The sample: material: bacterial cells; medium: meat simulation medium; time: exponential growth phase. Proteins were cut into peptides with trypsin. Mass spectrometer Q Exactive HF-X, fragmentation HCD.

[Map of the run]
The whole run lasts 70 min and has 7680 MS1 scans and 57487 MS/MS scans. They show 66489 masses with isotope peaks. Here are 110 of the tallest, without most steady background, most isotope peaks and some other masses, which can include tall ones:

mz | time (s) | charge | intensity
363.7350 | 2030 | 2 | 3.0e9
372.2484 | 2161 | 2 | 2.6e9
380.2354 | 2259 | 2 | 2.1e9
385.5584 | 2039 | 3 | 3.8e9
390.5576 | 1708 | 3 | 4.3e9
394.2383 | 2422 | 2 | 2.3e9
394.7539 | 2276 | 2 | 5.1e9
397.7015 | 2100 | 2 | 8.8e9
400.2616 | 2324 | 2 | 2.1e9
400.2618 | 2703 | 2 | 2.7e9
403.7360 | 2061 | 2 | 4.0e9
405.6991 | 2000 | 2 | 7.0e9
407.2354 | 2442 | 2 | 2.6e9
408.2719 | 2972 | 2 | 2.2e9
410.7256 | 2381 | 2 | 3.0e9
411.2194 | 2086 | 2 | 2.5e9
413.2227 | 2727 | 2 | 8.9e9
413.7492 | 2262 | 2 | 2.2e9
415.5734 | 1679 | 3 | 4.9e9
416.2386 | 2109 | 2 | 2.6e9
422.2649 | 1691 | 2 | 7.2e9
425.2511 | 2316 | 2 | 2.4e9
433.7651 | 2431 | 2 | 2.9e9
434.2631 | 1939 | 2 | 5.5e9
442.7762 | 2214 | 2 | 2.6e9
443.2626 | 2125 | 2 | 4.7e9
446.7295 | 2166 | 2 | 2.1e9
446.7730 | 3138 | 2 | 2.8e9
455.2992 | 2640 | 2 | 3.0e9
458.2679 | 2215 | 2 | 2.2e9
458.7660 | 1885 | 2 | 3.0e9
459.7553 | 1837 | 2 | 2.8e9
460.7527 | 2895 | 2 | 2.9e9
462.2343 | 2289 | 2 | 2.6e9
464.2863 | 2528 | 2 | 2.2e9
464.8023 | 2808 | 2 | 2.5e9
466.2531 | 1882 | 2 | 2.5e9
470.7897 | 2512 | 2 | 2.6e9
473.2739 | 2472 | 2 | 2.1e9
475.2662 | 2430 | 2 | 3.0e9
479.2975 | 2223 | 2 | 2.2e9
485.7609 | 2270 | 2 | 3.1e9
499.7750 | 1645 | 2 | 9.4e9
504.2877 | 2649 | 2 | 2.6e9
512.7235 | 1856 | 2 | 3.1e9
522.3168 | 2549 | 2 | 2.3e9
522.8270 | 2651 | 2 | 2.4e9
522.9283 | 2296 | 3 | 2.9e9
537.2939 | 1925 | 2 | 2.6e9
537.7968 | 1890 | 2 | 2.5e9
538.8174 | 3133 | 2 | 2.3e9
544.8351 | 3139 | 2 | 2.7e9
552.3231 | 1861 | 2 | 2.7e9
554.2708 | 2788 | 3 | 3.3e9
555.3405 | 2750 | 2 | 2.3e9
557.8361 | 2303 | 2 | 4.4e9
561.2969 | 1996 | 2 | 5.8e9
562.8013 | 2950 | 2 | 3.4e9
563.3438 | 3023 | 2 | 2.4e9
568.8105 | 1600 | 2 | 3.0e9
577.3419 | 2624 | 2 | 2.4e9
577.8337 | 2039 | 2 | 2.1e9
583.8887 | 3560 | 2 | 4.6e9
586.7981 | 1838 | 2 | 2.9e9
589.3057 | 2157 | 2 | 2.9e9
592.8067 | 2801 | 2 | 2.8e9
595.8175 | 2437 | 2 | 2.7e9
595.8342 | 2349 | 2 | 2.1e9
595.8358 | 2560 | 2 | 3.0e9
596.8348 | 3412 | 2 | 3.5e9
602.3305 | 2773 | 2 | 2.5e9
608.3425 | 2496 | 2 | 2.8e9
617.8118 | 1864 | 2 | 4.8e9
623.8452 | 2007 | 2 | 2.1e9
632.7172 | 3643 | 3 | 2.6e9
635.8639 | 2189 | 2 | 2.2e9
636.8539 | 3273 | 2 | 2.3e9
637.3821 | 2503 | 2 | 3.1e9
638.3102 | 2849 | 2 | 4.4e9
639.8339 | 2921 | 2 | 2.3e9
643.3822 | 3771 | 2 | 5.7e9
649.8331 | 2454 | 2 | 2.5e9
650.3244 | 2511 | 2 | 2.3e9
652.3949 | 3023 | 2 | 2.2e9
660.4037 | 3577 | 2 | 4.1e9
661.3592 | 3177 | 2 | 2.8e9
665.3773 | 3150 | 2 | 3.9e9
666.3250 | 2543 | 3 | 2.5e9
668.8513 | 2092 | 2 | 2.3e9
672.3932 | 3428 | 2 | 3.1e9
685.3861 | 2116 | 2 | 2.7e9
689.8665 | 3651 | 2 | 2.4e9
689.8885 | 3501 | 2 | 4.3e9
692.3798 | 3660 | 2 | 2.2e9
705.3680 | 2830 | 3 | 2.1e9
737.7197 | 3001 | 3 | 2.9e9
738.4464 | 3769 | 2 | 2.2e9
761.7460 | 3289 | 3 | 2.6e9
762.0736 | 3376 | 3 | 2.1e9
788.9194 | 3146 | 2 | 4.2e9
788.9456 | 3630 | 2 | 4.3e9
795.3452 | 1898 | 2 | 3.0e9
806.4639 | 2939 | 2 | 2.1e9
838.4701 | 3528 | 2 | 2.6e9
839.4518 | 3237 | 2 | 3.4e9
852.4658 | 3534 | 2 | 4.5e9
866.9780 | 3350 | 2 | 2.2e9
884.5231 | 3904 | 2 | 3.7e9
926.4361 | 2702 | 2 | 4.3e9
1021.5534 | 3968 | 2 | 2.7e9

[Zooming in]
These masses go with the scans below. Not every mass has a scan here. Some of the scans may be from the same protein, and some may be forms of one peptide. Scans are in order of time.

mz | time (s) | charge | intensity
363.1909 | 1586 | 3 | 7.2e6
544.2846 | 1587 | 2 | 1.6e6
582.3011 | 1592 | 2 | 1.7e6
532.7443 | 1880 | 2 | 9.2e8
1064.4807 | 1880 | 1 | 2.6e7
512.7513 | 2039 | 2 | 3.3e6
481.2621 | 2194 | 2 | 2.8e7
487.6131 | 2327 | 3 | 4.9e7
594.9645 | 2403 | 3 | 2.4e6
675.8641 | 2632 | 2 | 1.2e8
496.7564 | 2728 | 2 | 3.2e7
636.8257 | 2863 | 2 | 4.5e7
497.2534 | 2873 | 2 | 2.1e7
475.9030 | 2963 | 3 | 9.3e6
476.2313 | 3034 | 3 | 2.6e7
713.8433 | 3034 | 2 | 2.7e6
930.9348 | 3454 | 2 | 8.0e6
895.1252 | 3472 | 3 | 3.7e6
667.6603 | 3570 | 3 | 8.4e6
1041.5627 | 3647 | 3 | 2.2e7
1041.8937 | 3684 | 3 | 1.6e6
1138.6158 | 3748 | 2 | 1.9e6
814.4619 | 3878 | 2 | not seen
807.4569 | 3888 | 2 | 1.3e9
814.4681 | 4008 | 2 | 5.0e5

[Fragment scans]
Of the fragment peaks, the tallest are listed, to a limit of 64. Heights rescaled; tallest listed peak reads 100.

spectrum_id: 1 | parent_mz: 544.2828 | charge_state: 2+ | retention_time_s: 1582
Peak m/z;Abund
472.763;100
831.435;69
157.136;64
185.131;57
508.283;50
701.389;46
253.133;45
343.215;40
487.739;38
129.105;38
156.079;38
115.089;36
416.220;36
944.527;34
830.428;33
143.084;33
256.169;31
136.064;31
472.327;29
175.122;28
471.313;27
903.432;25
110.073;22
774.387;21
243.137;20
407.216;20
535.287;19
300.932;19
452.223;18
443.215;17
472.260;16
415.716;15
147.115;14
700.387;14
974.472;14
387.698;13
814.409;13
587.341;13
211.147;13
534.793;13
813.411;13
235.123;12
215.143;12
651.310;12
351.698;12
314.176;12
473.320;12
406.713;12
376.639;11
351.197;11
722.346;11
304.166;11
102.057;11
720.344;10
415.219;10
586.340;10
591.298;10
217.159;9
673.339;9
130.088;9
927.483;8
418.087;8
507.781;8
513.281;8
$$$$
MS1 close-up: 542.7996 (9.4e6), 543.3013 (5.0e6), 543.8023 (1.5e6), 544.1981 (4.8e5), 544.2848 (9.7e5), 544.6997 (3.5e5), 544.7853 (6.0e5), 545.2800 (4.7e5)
Ions assigned: 156.08 is y_1 +H, 253.13 is y_2 +P, 673.34 is y_5 +EKY, 774.39 is y_6 +T, 387.70 is y_6++, 903.43 is y_7 +E, 452.22 is y_7++, 974.47 is y_8 +A, 487.74 is y_8++, 185.13 is b_2 +IA, 314.18 is b_3 +E, 235.12 is y_2-H2O, 443.22 is y_7-H2O++, 157.14 is a_2, 102.06 is imm. E, 110.07 is imm. H
Best hit: IAETEKYPH
ID confidence: 99%
Protein: 2,3-bisphosphoglycerate-independent phosphoglycerate mutase (pgm, A0A2X0R8V4)

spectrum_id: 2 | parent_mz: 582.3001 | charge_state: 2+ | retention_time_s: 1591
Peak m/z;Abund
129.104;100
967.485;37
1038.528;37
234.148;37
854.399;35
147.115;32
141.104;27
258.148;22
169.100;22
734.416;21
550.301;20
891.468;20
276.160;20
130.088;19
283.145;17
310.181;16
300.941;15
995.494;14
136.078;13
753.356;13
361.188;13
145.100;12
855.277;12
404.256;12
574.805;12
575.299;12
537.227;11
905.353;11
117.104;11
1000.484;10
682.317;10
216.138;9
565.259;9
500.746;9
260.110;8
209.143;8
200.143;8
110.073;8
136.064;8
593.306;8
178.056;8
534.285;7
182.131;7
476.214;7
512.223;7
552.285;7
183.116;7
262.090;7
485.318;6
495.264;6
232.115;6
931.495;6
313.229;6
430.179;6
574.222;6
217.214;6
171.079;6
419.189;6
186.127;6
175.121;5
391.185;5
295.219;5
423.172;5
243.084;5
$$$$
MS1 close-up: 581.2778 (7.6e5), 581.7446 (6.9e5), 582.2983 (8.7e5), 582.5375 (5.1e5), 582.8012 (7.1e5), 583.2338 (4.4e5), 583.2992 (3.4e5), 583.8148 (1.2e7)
Ions assigned: 147.12 is y_1 +K, 234.15 is y_2 +S, 404.26 is y_4 +GI, 734.42 is y_8, 995.49 is y_10 +NM(ox), 169.10 is b_2 +PA, 283.15 is b_3 +N, 430.18 is b_4 +M(ox), 129.10 is y_1-H2O, 130.09 is y_1-NH3, 216.14 is y_2-H2O, 485.32 is y_5-H2O, 931.50 is y_10-CH4SO, 141.10 is a_2, 550.30 is prec-CH4SO++, 258.15 is internal GIS
Best hit: PANM(ox)GSSVGISK
ID confidence: 99%
Protein: D-alanine--D-alanine ligase (ddl, A0A1D2KKK7)

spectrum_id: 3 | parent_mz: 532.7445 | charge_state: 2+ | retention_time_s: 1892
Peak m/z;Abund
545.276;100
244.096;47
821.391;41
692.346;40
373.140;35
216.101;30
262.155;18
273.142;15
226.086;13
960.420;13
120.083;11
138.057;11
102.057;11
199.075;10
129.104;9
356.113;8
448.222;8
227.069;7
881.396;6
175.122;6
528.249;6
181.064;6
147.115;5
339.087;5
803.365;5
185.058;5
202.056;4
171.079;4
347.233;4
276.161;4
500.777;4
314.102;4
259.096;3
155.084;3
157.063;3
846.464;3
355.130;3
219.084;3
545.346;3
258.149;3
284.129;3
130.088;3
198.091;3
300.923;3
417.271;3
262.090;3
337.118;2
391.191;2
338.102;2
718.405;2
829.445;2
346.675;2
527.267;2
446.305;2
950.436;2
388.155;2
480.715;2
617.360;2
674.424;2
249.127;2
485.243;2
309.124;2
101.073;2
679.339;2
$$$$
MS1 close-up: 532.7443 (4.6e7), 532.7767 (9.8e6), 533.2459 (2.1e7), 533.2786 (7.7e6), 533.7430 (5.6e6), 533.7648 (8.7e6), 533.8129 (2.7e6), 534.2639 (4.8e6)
Ions assigned: 175.12 is y_1 +R, 262.16 is y_2 +S, 448.22 is y_4 +GE, 545.28 is y_5 +P, 273.14 is y_5++, 692.35 is y_6 +F, 346.68 is y_6++, 821.39 is y_7 +E, 950.44 is y_8 +E, 244.10 is b_2 +NE, 373.14 is b_3 +E, 527.27 is y_5-H2O, 528.25 is y_5-NH3, 226.09 is b_2-H2O, 227.07 is b_2-NH3, 355.13 is b_3-H2O, 356.11 is b_3-NH3, 216.10 is a_2, 155.08 is internal PG, 259.10 is internal EE, 284.13 is internal PGE, 102.06 is imm. E, 120.08 is imm. F
Best hit: NEEFPGESR
ID confidence: 99%
Protein: 2,3-bisphosphoglycerate-independent phosphoglycerate mutase (pgm, A0A2X0R8V4)

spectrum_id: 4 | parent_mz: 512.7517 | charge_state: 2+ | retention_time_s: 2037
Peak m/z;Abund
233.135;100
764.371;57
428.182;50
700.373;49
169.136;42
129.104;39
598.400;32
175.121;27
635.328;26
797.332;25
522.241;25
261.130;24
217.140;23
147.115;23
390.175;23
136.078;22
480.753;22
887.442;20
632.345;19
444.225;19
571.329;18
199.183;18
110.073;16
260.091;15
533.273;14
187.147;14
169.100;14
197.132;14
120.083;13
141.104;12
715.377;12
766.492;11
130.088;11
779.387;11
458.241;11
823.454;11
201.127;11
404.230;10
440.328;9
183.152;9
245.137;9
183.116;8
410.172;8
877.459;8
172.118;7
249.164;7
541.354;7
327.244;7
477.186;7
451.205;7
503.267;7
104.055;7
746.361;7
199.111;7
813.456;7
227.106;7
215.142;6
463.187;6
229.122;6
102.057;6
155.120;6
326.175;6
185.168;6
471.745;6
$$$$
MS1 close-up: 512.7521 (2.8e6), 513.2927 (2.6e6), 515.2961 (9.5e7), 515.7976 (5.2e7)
Ions assigned: 175.12 is y_1 +R, 451.21 is y_3 +M(ox)E, 522.24 is y_4 +A, 635.33 is y_5 +L, 764.37 is y_6 +E, 877.46 is y_7 +I, 261.13 is b_2 +M(ox)I, 390.18 is b_3 +E, 458.24 is y_4-CH4SO, 571.33 is y_5-CH4SO, 700.37 is y_6-CH4SO, 746.36 is y_6-H2O, 813.46 is y_7-CH4SO, 197.13 is b_2-CH4SO, 326.18 is b_3-CH4SO, 233.14 is a_2, 480.75 is prec-CH4SO++, 102.06 is imm. E, 104.06 is imm. M
Best hit: M(ox)IELAM(ox)ER
ID confidence: 99%
Protein: D-alanine--D-alanine ligase (ddl, A0A1D2KKK7)

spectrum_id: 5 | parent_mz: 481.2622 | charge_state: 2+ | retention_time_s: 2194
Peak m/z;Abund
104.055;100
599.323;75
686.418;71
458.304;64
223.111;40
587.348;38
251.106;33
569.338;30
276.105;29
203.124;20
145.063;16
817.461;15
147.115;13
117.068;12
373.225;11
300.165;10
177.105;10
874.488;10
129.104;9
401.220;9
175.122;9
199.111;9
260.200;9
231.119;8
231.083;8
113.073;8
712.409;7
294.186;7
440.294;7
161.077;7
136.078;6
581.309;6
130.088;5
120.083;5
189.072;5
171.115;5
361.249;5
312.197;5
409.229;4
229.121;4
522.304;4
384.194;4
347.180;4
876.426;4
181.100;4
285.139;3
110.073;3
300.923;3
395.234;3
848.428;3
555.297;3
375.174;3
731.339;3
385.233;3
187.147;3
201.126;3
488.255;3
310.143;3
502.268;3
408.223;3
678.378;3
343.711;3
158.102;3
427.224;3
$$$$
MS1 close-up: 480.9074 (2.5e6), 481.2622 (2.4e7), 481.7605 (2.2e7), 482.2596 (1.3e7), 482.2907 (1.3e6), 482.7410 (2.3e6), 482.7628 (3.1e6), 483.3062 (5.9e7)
Ions assigned: 147.12 is y_1 +K, 260.20 is y_2 +I, 361.25 is y_3 +T, 458.30 is y_4 +P, 587.35 is y_5 +E, 686.42 is y_6 +V, 343.71 is y_6++, 817.46 is y_7 +M, 874.49 is y_8 +G, 145.06 is b_2 +SG, 276.11 is b_3 +M, 375.17 is b_4 +V, 129.10 is y_1-H2O, 130.09 is y_1-NH3, 440.29 is y_4-H2O, 569.34 is y_5-H2O, 117.07 is a_2, 347.18 is a_4, 161.08 is internal GM-CO, 171.12 is internal PT-CO, 181.10 is internal PT-H2O, 189.07 is internal GM, 199.11 is internal PT, 201.13 is internal VE-CO, 203.12 is internal MV-CO, 229.12 is internal VE, 231.12 is internal MV, 294.19 is internal PTI-H2O, 312.20 is internal PTI, 427.22 is internal VEPT, 104.06 is imm. M
Best hit: SGMVEPTIK
ID confidence: 99%
Protein: 2,3-bisphosphoglycerate-independent phosphoglycerate mutase (pgm, A0A2X0R8V4)

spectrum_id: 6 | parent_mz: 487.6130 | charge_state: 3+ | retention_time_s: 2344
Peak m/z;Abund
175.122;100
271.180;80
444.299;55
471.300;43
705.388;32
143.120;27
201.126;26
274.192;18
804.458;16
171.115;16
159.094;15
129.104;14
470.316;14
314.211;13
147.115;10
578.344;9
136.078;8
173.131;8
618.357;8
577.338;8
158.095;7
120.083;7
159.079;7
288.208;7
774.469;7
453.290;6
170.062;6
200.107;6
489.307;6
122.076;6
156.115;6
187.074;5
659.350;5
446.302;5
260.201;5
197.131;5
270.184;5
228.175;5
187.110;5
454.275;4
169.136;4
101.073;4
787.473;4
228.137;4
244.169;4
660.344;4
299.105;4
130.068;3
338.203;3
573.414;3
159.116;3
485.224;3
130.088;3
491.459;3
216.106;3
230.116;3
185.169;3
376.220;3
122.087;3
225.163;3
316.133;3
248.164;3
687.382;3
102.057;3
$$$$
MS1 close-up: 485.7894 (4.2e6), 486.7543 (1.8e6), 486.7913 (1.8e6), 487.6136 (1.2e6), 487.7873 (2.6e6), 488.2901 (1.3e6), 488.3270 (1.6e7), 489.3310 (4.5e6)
Ions assigned: 147.12 is y_1 +K, 260.20 is y_2 +I, 130.09 is y_1-NH3, 122.09 is y_2-NH3++
Best hit: KPVEM(ox)TGESLIIK
ID confidence: 60%
Protein: 2,3-bisphosphoglycerate-independent phosphoglycerate mutase (pgm, A0A2X0R8V4), if the peptide is right

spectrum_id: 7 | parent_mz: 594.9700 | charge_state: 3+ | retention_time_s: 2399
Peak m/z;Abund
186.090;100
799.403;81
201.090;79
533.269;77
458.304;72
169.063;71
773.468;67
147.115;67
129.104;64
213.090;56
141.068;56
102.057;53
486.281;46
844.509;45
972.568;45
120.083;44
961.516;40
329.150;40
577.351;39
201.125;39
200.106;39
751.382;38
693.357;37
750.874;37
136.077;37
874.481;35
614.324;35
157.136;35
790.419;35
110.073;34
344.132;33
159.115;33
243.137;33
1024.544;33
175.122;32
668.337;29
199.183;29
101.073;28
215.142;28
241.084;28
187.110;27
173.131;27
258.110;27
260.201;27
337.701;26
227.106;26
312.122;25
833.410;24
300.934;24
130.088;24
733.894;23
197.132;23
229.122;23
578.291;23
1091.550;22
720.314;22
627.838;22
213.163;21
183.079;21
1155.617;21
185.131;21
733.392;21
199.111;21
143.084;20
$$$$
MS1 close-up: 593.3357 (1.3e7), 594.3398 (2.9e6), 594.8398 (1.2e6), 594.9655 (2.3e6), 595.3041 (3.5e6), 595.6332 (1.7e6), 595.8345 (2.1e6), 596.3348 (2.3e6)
Relative to scan 5, this peptide measures about 821.38 Da heavier. Recurring here: that scan's y_1, y_2, y_4 and y_8.
Ions assigned: 147.12 is y_1 +K, 260.20 is y_2 +I, 458.30 is y_4 +PT, 874.48 is y_8, 961.52 is y_9 +S, 627.84 is y_12++ +VGH, 693.36 is y_13++ +M, 750.87 is y_14++ +D, 799.40 is y_15++ +P, 533.27 is y_15+++, 186.09 is b_2 +AN, 129.10 is y_1-H2O, 130.09 is y_1-NH3, 169.06 is b_2-NH3, 344.13 is internal PDM, 102.06 is imm. E, 110.07 is imm. H, 751.38 is y_14++ 13C
Best hit: ANPDMVGHSGMVEPTIK
ID confidence: 90%
Protein: 2,3-bisphosphoglycerate-independent phosphoglycerate mutase (pgm, A0A2X0R8V4)

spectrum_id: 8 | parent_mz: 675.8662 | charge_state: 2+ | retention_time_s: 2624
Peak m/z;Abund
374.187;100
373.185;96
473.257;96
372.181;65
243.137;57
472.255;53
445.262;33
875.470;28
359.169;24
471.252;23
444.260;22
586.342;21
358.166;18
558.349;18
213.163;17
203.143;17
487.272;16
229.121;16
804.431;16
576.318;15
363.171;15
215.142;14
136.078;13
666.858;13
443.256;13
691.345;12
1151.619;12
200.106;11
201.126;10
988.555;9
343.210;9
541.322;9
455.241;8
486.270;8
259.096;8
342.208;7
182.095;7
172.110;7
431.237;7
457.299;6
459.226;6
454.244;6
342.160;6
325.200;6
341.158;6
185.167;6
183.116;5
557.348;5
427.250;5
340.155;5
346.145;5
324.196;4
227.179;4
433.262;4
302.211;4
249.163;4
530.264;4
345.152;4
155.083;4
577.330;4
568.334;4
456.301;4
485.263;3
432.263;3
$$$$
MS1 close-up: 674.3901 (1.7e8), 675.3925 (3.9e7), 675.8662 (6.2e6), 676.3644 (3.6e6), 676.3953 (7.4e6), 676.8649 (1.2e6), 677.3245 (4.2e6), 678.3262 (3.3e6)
Ions assigned: 576.32 is y_6, 691.35 is y_7 +D, 804.43 is y_8 +L, 875.47 is y_9 +A, 988.56 is y_10 +I, 1151.62 is y_11 +Y, 200.11 is b_2 +QA, 363.17 is b_3 +Y, 343.21 is y_3-H2O, 486.27 is y_10-NH3++, 182.10 is b_2-H2O, 346.15 is b_3-NH3, 459.23 is b_4-NH3, 530.26 is b_5-NH3, 172.11 is a_2, 666.86 is prec-H2O++, 136.08 is imm. Y
Best hit: QAYIALDGTGVSR
ID confidence: 99%
Protein: D-alanine--D-alanine ligase (ddl, A0A1D2KKK7)

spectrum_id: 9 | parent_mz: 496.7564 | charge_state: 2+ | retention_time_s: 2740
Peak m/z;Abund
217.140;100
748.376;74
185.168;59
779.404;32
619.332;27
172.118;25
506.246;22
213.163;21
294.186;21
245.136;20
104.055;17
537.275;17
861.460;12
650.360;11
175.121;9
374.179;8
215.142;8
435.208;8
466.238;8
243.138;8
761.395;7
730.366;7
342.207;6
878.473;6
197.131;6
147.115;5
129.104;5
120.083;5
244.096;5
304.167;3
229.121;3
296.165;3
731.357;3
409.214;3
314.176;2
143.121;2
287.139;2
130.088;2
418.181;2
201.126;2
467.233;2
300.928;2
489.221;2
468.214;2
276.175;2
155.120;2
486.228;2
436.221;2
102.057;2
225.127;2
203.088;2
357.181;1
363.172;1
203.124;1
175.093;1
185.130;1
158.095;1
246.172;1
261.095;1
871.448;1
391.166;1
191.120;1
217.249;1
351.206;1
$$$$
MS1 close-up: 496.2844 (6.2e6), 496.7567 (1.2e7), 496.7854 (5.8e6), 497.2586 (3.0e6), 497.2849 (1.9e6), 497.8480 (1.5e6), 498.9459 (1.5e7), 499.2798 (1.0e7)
Ions assigned: 175.12 is y_1 +R, 304.17 is y_2 +E, 435.21 is y_3 +M, 506.25 is y_4 +A, 619.33 is y_5 +L, 748.38 is y_6 +E, 861.46 is y_7 +I, 245.14 is b_2 +MI, 374.18 is b_3 +E, 158.10 is y_1-NH3, 287.14 is y_2-NH3, 418.18 is y_3-NH3, 489.22 is y_4-NH3, 730.37 is y_6-H2O, 731.36 is y_6-NH3, 217.14 is a_2, 175.09 is internal AM-CO, 185.13 is internal LA, 203.09 is internal AM, 215.14 is internal IE-CO, 225.13 is internal IE-H2O, 243.14 is internal IE, 261.10 is internal ME, 296.17 is internal ELA-H2O, 314.18 is internal ELA, 102.06 is imm. E, 104.06 is imm. M
Best hit: MIELAMER
ID confidence: 99%
Protein: D-alanine--D-alanine ligase (ddl, A0A1D2KKK7)
Likely interfering peptide: LVEIAGDFK (2+, m/z 496.28): 147.12 is y_1, 213.16 is b_2, 294.19 is y_2, 342.21 is b_3, 409.21 is y_3, 466.24 is y_4, 537.28 is y_5, 650.36 is y_6, 779.40 is y_7, 878.47 is y_8

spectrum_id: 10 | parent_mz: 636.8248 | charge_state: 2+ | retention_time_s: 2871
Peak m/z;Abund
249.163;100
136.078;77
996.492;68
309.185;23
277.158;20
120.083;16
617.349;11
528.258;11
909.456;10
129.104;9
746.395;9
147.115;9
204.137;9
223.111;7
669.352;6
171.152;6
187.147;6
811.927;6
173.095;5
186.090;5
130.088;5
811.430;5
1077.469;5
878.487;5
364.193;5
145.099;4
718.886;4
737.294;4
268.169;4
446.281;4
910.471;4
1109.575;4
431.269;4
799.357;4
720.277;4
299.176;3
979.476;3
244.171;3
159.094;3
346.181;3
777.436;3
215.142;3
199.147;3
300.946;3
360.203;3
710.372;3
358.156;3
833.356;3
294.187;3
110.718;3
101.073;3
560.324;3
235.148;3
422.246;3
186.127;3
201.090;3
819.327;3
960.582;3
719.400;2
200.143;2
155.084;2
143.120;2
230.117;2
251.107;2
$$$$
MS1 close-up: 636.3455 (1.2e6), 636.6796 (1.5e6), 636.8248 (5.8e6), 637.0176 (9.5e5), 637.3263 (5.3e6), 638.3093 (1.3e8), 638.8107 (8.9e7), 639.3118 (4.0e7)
Ions assigned: 147.12 is y_1 +K, 446.28 is y_3 +WI, 560.32 is y_4 +N, 617.35 is y_5 +G, 746.40 is y_6 +E, 909.46 is y_7 +Y, 996.49 is y_8 +S, 1109.58 is y_9 +I, 277.16 is b_2 +YI, 364.19 is b_3 +S, 129.10 is y_1-H2O, 130.09 is y_1-NH3, 979.48 is y_8-NH3, 346.18 is b_3-H2O, 249.16 is a_2, 223.11 is internal SY-CO, 251.11 is internal SY, 358.16 is internal GNW, 136.08 is imm. Y, 159.09 is imm. W
Best hit: YISYEGNWIK
ID confidence: 99%
Protein: D-alanine--D-alanine ligase (ddl, A0A1D2KKK7)

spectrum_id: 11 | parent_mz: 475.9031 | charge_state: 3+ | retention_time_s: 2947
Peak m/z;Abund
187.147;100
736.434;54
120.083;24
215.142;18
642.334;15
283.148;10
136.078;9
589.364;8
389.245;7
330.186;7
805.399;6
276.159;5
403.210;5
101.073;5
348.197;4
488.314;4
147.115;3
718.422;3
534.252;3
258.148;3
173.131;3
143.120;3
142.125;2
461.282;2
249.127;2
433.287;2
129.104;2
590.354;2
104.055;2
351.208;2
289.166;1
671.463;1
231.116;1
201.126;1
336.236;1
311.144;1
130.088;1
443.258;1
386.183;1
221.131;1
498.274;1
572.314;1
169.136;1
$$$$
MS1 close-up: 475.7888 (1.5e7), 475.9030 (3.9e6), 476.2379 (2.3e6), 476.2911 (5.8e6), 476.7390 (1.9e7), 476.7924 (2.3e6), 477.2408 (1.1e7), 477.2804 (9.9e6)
Ions assigned: 289.17 is y_3 +GGR, 403.21 is y_4 +N, 534.25 is y_5 +M, 249.13 is b_4++, 386.18 is y_4-NH3, 104.06 is imm. M, 120.08 is imm. F, 136.08 is imm. Y
Best hit: YPHVTFFMNGGR
ID confidence: 90%
Protein: 2,3-bisphosphoglycerate-independent phosphoglycerate mutase (pgm, A0A2X0R8V4)

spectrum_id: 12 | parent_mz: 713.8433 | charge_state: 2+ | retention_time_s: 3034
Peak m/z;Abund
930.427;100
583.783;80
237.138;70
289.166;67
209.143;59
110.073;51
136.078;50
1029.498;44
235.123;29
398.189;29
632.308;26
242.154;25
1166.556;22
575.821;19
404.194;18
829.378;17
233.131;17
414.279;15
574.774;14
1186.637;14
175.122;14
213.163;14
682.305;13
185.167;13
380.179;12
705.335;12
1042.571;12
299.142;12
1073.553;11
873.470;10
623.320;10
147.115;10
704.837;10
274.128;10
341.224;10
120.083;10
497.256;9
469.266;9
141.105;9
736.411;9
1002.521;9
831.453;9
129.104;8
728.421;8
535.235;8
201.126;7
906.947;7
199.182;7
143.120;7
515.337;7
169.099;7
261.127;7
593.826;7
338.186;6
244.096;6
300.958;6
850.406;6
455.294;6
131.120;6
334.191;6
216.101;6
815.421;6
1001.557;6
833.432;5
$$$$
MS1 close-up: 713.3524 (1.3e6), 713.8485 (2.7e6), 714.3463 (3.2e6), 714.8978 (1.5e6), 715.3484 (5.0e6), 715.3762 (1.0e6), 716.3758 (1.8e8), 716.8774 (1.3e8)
Compared with scan 11, the neutral mass is about 0.98 Da heavier. The peaks in common include scan 11's y_3. Shifted by that mass: that scan's y_4 to 404.19, y_5 to 535.24.
Ions assigned: 175.12 is y_1 +R, 289.17 is y_3 +GG, 404.19 is y_4 +N(deam), 535.24 is y_5 +M, 682.31 is y_6 +F, 829.38 is y_7 +F, 930.43 is y_8 +T, 1029.50 is y_9 +V, 1166.56 is y_10 +H, 583.78 is y_10++, 632.31 is y_11++ +P, 261.13 is b_2 +YP, 398.19 is b_3 +H, 497.26 is b_4 +V, 574.77 is y_10-H2O++, 380.18 is b_3-H2O, 233.13 is a_2, 469.27 is a_4, 704.84 is prec-H2O++, 705.34 is prec-NH3++, 201.13 is internal VT, 209.14 is internal HV-CO, 235.12 is internal PH, 237.14 is internal HV, 334.19 is internal PHV, 338.19 is internal HVT, 110.07 is imm. H, 120.08 is imm. F, 136.08 is imm. Y
Best hit: YPHVTFFMN(deam)GGR
ID confidence: 99%
Protein: 2,3-bisphosphoglycerate-independent phosphoglycerate mutase (pgm, A0A2X0R8V4)

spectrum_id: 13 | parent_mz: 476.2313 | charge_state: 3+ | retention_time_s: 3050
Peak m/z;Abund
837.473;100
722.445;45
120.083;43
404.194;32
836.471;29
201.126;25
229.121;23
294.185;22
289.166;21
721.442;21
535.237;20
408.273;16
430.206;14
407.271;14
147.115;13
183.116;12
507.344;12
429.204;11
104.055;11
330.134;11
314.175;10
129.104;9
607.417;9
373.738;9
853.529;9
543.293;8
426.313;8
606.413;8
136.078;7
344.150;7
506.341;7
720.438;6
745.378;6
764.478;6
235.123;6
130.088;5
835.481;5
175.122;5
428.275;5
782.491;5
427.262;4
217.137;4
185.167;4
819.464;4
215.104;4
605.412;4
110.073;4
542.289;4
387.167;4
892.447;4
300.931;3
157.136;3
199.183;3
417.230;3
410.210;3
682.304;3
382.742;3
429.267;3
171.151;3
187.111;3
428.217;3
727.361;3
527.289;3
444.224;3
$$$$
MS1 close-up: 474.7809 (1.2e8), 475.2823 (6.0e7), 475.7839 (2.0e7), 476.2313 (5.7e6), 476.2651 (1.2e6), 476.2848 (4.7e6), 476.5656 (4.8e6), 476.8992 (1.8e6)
The same neutral mass as scan 12, at another charge and at about the same time. Shared peaks include that scan's y_1, y_3, y_4, y_5 and y_6.
Ions assigned: 175.12 is y_1 +R, 289.17 is y_3 +GG, 404.19 is y_4 +N(deam), 535.24 is y_5 +M, 682.30 is y_6 +F, 745.38 is b_6, 892.45 is b_7 +F, 387.17 is y_4-NH3, 727.36 is b_6-H2O, 104.06 is imm. M, 110.07 is imm. H, 120.08 is imm. F, 136.08 is imm. Y
Best hit: YPHVTFFMN(deam)GGR
ID confidence: 80%
Protein: 2,3-bisphosphoglycerate-independent phosphoglycerate mutase (pgm, A0A2X0R8V4), if the peptide is right

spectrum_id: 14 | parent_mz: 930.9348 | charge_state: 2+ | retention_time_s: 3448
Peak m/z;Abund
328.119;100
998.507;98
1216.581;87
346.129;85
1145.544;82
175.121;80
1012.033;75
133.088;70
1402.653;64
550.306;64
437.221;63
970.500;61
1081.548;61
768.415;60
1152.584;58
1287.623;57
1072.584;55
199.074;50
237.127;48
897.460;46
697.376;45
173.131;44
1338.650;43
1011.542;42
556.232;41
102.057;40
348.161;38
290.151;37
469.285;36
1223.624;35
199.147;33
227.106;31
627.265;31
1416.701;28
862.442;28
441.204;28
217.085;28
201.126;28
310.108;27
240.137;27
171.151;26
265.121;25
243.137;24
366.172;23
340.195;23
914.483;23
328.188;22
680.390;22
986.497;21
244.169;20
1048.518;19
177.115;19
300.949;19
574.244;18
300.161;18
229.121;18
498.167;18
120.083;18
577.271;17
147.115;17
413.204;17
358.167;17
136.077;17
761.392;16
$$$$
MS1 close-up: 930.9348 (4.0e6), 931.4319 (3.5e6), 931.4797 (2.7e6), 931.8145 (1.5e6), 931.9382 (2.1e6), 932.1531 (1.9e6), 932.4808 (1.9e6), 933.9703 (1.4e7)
Ions assigned: 175.12 is y_1 +R, 290.15 is y_2 +D, 437.22 is y_3 +F, 550.31 is y_4 +L, 697.38 is y_5 +F, 768.42 is y_6 +A, 897.46 is y_7 +E, 998.51 is y_8 +T, 1145.54 is y_9 +M(ox), 1216.58 is y_10 +A, 1287.62 is y_11 +A, 1402.65 is y_12 +D, 217.09 is b_2 +ES, 346.13 is b_3 +E, 574.24 is b_5 +LD, 1081.55 is y_9-CH4SO, 1152.58 is y_10-CH4SO, 1223.62 is y_11-CH4SO, 1338.65 is y_12-CH4SO, 199.07 is b_2-H2O, 328.12 is b_3-H2O, 441.20 is b_4-H2O, 556.23 is b_5-H2O, 627.27 is b_6-H2O, 102.06 is a_1, 201.13 is internal LD-CO, 229.12 is internal LD, 243.14 is internal EL, 300.16 is internal LDA, 348.16 is internal EAF, 358.17 is internal ELD, 120.08 is imm. F
Best hit: ESELDAAM(ox)TEAFLFDR
ID confidence: 99%
Protein: D-alanine--D-alanine ligase (ddl, A0A1D2KKK7)

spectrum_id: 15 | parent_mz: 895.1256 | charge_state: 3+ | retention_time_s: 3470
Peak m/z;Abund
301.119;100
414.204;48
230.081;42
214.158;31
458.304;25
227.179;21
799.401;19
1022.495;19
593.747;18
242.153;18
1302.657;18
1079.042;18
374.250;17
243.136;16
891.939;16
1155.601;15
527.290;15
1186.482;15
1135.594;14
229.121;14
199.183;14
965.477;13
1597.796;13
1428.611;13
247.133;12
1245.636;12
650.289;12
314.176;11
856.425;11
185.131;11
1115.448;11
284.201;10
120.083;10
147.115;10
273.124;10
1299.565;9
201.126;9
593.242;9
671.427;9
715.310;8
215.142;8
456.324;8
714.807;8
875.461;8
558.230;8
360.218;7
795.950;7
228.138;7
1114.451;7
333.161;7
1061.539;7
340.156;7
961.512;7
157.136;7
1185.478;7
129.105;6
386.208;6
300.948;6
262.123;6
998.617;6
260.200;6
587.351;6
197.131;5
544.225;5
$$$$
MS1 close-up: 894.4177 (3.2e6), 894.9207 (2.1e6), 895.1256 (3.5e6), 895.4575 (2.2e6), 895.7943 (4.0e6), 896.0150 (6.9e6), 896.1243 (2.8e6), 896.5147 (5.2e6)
Compared with scan 7, this peptide measures about 900.47 Da heavier. Shared peaks include that scan's y_1, y_2, y_4, y_9 and y_15++.
Ions assigned: 147.12 is y_1 +K, 260.20 is y_2 +I, 458.30 is y_4 +PT, 587.35 is y_5 +E, 961.51 is y_9, 1155.60 is y_11 +GH, 1597.80 is y_15, 799.40 is y_15++, 856.43 is y_16++ +N, 891.94 is y_17++ +A, 965.48 is y_18++ +F, 1022.50 is y_19++ +N, 1079.04 is y_20++ +L, 1135.59 is y_21++ +I, 230.08 is b_2 +ND, 301.12 is b_3 +A, 414.20 is b_4 +I, 527.29 is b_5 +I, 129.11 is y_1-H2O, 273.12 is a_3, 386.21 is a_4, 157.14 is internal AI-CO, 185.13 is internal AI, 197.13 is internal TI-H2O, 201.13 is internal VE-CO, 215.14 is internal TI, 228.14 is internal LN, 229.12 is internal VE, 262.12 is internal NF, 333.16 is internal NFA, 120.08 is imm. F
Best hit: NDAIILNFANPDMVGHSGMVEPTIK
ID confidence: 99%
Protein: 2,3-bisphosphoglycerate-independent phosphoglycerate mutase (pgm, A0A2X0R8V4)
Likely interfering peptide: LIFIGPSPEAISQMGTK (2+, m/z 895.00): 227.18 is b_2, 374.25 is b_3, 1061.54 is y_10, 1245.64 is y_12, 1302.66 is y_13

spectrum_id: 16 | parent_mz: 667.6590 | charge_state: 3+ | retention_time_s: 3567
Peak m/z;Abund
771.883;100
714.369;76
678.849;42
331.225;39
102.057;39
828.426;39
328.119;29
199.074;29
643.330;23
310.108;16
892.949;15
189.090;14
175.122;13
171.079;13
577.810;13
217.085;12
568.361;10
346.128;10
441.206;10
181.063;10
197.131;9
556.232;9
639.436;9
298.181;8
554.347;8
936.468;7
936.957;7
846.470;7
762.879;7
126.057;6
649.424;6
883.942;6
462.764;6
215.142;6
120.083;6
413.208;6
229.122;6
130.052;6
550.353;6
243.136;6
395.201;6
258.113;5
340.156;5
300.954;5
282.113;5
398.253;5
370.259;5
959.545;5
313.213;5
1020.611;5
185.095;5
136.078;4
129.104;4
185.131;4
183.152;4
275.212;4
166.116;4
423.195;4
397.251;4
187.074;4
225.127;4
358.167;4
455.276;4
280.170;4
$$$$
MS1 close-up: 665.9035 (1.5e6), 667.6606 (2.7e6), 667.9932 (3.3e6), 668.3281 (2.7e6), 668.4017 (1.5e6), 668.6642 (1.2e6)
Compared with scan 14, the neutral mass is about 140.10 Da heavier. Shared peaks include scan 14's b_2, b_3 and y_1.
Ions assigned: 175.12 is y_1 +R, 331.23 is y_2 +R, 166.12 is y_2++, 462.76 is y_7++, 577.81 is y_9++ +TE, 643.33 is y_10++ +M, 678.85 is y_11++ +A, 714.37 is y_12++ +A, 771.88 is y_13++ +D, 828.43 is y_14++ +L, 892.95 is y_15++ +E, 936.47 is y_16++ +S, 217.09 is b_2 +ES, 346.13 is b_3 +E, 313.21 is y_2-H2O, 762.88 is y_13-H2O++, 883.94 is y_15-H2O++, 199.07 is b_2-H2O, 328.12 is b_3-H2O, 441.21 is b_4-H2O, 556.23 is b_5-H2O, 102.06 is a_1, 189.09 is a_2, 187.07 is internal DA, 215.14 is internal EL-CO, 225.13 is internal EL-H2O, 229.12 is internal LD, 243.14 is internal EL, 258.11 is internal DAA, 340.16 is internal ELD-H2O, 358.17 is internal ELD, 120.08 is imm. F
Best hit: ESELDAAMTEAFLFDRR
ID confidence: 99%
Protein: D-alanine--D-alanine ligase (ddl, A0A1D2KKK7)

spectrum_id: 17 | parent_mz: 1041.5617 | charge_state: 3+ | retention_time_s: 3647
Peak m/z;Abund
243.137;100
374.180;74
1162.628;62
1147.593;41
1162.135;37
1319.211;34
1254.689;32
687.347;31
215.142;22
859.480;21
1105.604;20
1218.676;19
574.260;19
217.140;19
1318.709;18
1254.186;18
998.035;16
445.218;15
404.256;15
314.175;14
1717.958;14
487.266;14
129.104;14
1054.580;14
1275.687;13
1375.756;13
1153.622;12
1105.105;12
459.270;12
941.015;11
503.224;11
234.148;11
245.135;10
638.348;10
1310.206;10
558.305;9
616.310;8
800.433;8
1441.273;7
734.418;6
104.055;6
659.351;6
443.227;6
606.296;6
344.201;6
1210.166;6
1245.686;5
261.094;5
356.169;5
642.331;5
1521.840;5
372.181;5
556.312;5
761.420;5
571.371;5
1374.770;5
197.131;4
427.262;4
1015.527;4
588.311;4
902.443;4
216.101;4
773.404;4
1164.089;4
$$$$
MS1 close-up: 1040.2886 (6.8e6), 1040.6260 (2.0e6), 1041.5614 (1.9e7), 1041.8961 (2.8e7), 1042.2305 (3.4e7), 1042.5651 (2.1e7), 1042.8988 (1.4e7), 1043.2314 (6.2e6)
Against scan 2, the neutral mass is about 1959.08 Da heavier. The peaks in common include that scan's y_2, y_4 and y_8.
Ions assigned: 234.15 is y_2 +SK, 404.26 is y_4 +GI, 734.42 is y_8, 1147.59 is y_12, 1275.69 is y_13 +K, 638.35 is y_13++, 1374.77 is y_14 +V, 1521.84 is y_15 +F, 761.42 is y_15++, 1717.96 is y_17 +PV, 859.48 is y_17++, 941.02 is y_18++ +Y, 998.04 is y_19++ +N, 1054.58 is y_20++ +L, 1105.11 is y_21++ +T, 1162.14 is y_22++ +N, 1218.68 is y_23++ +I, 1254.19 is y_24++ +A, 1318.71 is y_25++ +E, 243.14 is b_2 +LE, 374.18 is b_3 +M, 487.27 is b_4 +I, 616.31 is b_5 +E, 687.35 is b_6 +A, 800.43 is b_7 +I, 1015.53 is b_9 +NT, 129.10 is y_1-H2O, 1153.62 is y_22-NH3++, 1210.17 is y_23-NH3++, 1310.21 is y_25-NH3++, 356.17 is b_3-H2O, 215.14 is a_2, 459.27 is a_4, 588.31 is a_5, 659.35 is a_6, 197.13 is internal PV, 216.10 is internal NT, 217.14 is internal MI-CO, 245.14 is internal MI, 261.09 is internal EM, 314.18 is internal IEA, 344.20 is internal PVF, 427.26 is internal IEAI, 445.22 is internal MIEA, 503.22 is internal EMIE, 571.37 is internal PVFVK, 104.06 is imm. M, 1105.60 is y_21++ 13C, 1162.63 is y_22++ 13C, 1254.69 is y_24++ 13C, 1319.21 is y_25++ 13C
Best hit: LEMIEAINTLNYPVFVKPANMGSSVGISK
ID confidence: 99%
Protein: D-alanine--D-alanine ligase (ddl, A0A1D2KKK7)

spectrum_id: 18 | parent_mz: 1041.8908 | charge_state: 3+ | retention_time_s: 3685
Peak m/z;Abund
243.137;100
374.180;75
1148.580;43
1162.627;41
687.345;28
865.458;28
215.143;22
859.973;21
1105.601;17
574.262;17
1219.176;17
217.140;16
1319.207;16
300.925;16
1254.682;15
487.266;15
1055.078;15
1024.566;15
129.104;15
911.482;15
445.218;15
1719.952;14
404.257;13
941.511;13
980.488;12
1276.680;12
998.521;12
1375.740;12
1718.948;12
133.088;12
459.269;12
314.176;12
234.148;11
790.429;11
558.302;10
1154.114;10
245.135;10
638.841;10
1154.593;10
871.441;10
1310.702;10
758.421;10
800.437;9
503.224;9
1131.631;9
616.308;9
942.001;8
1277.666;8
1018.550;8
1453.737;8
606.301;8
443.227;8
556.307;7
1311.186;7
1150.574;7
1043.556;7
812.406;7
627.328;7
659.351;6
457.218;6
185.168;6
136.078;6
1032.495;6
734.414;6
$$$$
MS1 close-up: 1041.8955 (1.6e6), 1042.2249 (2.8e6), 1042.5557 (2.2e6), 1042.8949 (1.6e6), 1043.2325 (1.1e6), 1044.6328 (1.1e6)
Against scan 17, the neutral mass is about 0.99 Da heavier. Shared peaks include that scan's b_3, b_4, b_5, b_6, b_7, y_2, y_4 and y_8. Shifted by that mass, divided by the ion's charge: scan 17's y_12 to 1148.58, y_13 to 1276.68, y_13++ to 638.84, y_14 to 1375.74, y_17 to 1718.95.
Ions assigned: 234.15 is y_2 +SK, 404.26 is y_4 +GI, 734.41 is y_8, 865.46 is y_9 +M, 980.49 is y_10 +N(deam), 1148.58 is y_12 +PA, 1276.68 is y_13 +K, 638.84 is y_13++, 1375.74 is y_14 +V, 1718.95 is y_17 +PVF, 859.97 is y_17++, 941.51 is y_18++ +Y, 998.52 is y_19++ +N, 1055.08 is y_20++ +L, 1105.60 is y_21++ +T, 1162.63 is y_22++ +N, 1219.18 is y_23++ +I, 1254.68 is y_24++ +A, 1319.21 is y_25++ +E, 243.14 is b_2 +LE, 374.18 is b_3 +M, 487.27 is b_4 +I, 616.31 is b_5 +E, 687.35 is b_6 +A, 800.44 is b_7 +I, 1311.19 is b_24++, 129.10 is y_1-H2O, 1154.11 is y_22-NH3++, 1310.70 is y_25-NH3++, 215.14 is a_2, 459.27 is a_4, 659.35 is a_6, 217.14 is internal MI-CO, 245.14 is internal MI, 314.18 is internal IEA, 445.22 is internal MIEA, 503.22 is internal EMIE, 136.08 is imm. Y, 1719.95 is y_17 13C
Best hit: LEMIEAINTLNYPVFVKPAN(deam)MGSSVGISK
ID confidence: 99%
Protein: D-alanine--D-alanine ligase (ddl, A0A1D2KKK7)

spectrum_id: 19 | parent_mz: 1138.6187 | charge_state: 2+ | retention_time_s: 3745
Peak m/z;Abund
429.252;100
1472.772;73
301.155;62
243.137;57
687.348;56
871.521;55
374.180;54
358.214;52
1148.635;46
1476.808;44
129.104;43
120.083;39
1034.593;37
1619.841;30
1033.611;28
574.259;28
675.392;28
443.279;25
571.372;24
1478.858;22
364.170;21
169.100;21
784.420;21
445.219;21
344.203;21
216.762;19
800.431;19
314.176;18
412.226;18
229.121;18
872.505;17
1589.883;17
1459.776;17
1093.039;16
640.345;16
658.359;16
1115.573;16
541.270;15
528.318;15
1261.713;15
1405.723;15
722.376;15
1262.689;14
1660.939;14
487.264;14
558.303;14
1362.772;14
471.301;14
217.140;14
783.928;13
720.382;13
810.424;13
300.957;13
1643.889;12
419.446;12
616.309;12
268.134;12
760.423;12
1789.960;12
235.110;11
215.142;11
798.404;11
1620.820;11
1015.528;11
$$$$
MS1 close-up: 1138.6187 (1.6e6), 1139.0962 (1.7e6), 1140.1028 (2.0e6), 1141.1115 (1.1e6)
Compared with scan 17, this peptide measures about 846.44 Da lighter. Recurring here: that scan's b_2, b_3, b_4, b_5, b_6, b_7 and b_9. Moved by the same mass: scan 17's y_12 to 301.16 (y_3 here), y_13 to 429.25 (y_4 here), y_14 to 528.32 (y_5 here), y_15 to 675.39 (y_6 here), y_17 to 871.52 (y_8 here).
Ions assigned: 301.16 is y_3 +PAN, 429.25 is y_4 +K, 528.32 is y_5 +V, 675.39 is y_6 +F, 871.52 is y_8 +PV, 1148.64 is y_10 +NY, 1261.71 is y_11 +L, 1362.77 is y_12 +T, 1476.81 is y_13 +N, 1589.88 is y_14 +I, 1660.94 is y_15 +A, 1789.96 is y_16 +E, 243.14 is b_2 +LE, 374.18 is b_3 +M, 487.26 is b_4 +I, 616.31 is b_5 +E, 687.35 is b_6 +A, 800.43 is b_7 +I, 1015.53 is b_9 +NT, 1405.72 is b_12 +LNY, 412.23 is y_4-NH3, 658.36 is y_6-NH3, 1459.78 is y_13-NH3, 1643.89 is y_15-NH3, 215.14 is a_2, 169.10 is internal PA, 314.18 is internal IEA, 344.20 is internal PVF, 445.22 is internal MIEA, 571.37 is internal PVFVK, 120.08 is imm. F
Best hit: LEMIEAINTLNYPVFVKPAN
ID confidence: 99%
Protein: D-alanine--D-alanine ligase (ddl, A0A1D2KKK7)

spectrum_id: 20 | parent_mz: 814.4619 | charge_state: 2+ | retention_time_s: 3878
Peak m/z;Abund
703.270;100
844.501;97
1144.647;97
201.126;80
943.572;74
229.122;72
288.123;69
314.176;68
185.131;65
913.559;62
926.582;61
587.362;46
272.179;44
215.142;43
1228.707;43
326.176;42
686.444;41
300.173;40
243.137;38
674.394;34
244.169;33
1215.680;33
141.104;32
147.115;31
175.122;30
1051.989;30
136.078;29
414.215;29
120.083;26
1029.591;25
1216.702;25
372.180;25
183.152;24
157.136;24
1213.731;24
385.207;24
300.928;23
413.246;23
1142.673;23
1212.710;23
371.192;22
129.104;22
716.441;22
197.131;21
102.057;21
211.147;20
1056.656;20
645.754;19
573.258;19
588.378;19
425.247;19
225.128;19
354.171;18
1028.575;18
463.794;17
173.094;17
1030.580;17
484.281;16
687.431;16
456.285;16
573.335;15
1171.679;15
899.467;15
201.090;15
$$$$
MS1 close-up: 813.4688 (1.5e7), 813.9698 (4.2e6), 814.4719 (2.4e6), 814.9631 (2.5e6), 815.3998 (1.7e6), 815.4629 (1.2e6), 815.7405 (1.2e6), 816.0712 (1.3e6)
Ions assigned: nothing assigned
Best hit: not identified

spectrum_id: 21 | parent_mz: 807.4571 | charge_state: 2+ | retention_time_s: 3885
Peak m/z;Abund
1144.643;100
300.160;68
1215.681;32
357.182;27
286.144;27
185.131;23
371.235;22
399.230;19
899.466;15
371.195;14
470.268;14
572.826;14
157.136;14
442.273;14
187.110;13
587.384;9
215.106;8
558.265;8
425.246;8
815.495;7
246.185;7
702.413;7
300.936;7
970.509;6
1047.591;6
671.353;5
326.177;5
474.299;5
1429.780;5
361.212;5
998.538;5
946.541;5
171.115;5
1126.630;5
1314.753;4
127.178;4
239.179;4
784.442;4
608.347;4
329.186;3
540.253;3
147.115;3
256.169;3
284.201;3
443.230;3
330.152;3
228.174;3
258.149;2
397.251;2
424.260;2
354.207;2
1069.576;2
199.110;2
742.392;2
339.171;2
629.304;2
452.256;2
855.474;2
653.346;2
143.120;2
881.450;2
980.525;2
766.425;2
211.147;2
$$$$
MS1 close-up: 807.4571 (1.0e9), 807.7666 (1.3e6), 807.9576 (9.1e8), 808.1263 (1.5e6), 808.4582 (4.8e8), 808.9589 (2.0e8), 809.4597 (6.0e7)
Ions assigned: 147.12 is y_1 +K, 246.19 is y_2 +V, 361.21 is y_3 +D, 474.30 is y_4 +L, 587.38 is y_5 +L, 702.41 is y_6 +D, 815.50 is y_7 +L, 946.54 is y_8 +M, 1047.59 is y_9 +T, 1144.64 is y_10 +P, 572.83 is y_10++, 1215.68 is y_11 +A, 608.35 is y_11++, 1314.75 is y_12 +V, 1429.78 is y_13 +D, 185.13 is b_2 +LA, 300.16 is b_3 +D, 399.23 is b_4 +V, 470.27 is b_5 +A, 228.17 is y_2-H2O, 1126.63 is y_10-H2O, 452.26 is b_5-H2O, 157.14 is a_2, 371.24 is a_4, 442.27 is a_5, 143.12 is internal VA-CO, 171.12 is internal VA, 187.11 is internal DV-CO, 199.11 is internal PT, 215.11 is internal DV, 286.14 is internal ADV, 330.15 is internal PTM, 357.18 is internal ADVA, 558.27 is internal PTMLD, 671.35 is internal PTMLDL
Best hit: LADVAPTMLDLLDVK
ID confidence: 99%
Protein: 2,3-bisphosphoglycerate-independent phosphoglycerate mutase (pgm, A0A2X0R8V4)

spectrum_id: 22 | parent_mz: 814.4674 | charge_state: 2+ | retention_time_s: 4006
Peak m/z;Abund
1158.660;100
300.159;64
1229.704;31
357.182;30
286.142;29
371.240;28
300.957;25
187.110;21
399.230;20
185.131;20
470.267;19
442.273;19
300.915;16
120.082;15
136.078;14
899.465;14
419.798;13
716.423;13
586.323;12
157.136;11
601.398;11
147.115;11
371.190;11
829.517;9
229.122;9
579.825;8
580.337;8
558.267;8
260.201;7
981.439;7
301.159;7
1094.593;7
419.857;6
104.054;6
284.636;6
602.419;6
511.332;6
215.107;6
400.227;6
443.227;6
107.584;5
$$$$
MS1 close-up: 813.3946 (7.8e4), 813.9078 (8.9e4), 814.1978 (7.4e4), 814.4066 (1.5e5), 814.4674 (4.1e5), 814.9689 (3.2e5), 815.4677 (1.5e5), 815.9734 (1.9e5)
Ions assigned: nothing assigned
Best hit: no peptide assigned

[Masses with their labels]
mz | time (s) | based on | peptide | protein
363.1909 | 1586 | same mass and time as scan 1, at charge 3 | IAETEKYPH | pgm
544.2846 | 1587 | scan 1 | IAETEKYPH | pgm
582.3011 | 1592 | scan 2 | PANM(ox)GSSVGISK | ddl
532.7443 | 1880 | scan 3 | NEEFPGESR | pgm
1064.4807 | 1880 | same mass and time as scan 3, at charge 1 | NEEFPGESR | pgm
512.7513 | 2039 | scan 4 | M(ox)IELAM(ox)ER | ddl
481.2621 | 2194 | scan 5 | SGMVEPTIK | pgm
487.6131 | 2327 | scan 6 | KPVEM(ox)TGESLIIK (uncertain) | pgm, if the peptide is right
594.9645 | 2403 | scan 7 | ANPDMVGHSGMVEPTIK | pgm
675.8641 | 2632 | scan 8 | QAYIALDGTGVSR | ddl
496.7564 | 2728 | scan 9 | MIELAMER | ddl
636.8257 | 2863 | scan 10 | YISYEGNWIK | ddl
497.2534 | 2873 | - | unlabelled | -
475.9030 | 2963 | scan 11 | YPHVTFFMNGGR | pgm
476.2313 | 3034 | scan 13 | YPHVTFFMN(deam)GGR (uncertain) | pgm, if the peptide is right
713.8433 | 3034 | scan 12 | YPHVTFFMN(deam)GGR | pgm
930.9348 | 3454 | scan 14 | ESELDAAM(ox)TEAFLFDR | ddl
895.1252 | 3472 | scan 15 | NDAIILNFANPDMVGHSGMVEPTIK | pgm
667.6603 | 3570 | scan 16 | ESELDAAMTEAFLFDRR | ddl
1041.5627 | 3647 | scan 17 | LEMIEAINTLNYPVFVKPANMGSSVGISK | ddl
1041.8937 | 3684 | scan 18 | LEMIEAINTLNYPVFVKPAN(deam)MGSSVGISK | ddl
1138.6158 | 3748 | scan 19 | LEMIEAINTLNYPVFVKPAN | ddl
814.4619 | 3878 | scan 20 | unlabelled | -
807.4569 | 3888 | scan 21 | LADVAPTMLDLLDVK | pgm
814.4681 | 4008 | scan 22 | unlabelled | -

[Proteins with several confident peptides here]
- Scans 1, 3, 5, 7, 11, 12, 15 and 21: 7 peptides of 2,3-bisphosphoglycerate-independent phosphoglycerate mutase (pgm, A0A2X0R8V4). These scans cover residues 329-355, 390-414 and 482-496 of its 509 residues. Scans 6 and 13 may belong here too.
- Scans 2, 4, 8, 9, 10, 14, 16, 17, 18 and 19: 8 peptides of D-alanine--D-alanine ligase (ddl, A0A1D2KKK7). These scans cover residues 41-50, 171-199, 203-219, 292-304 and 350-357 of its 369 residues.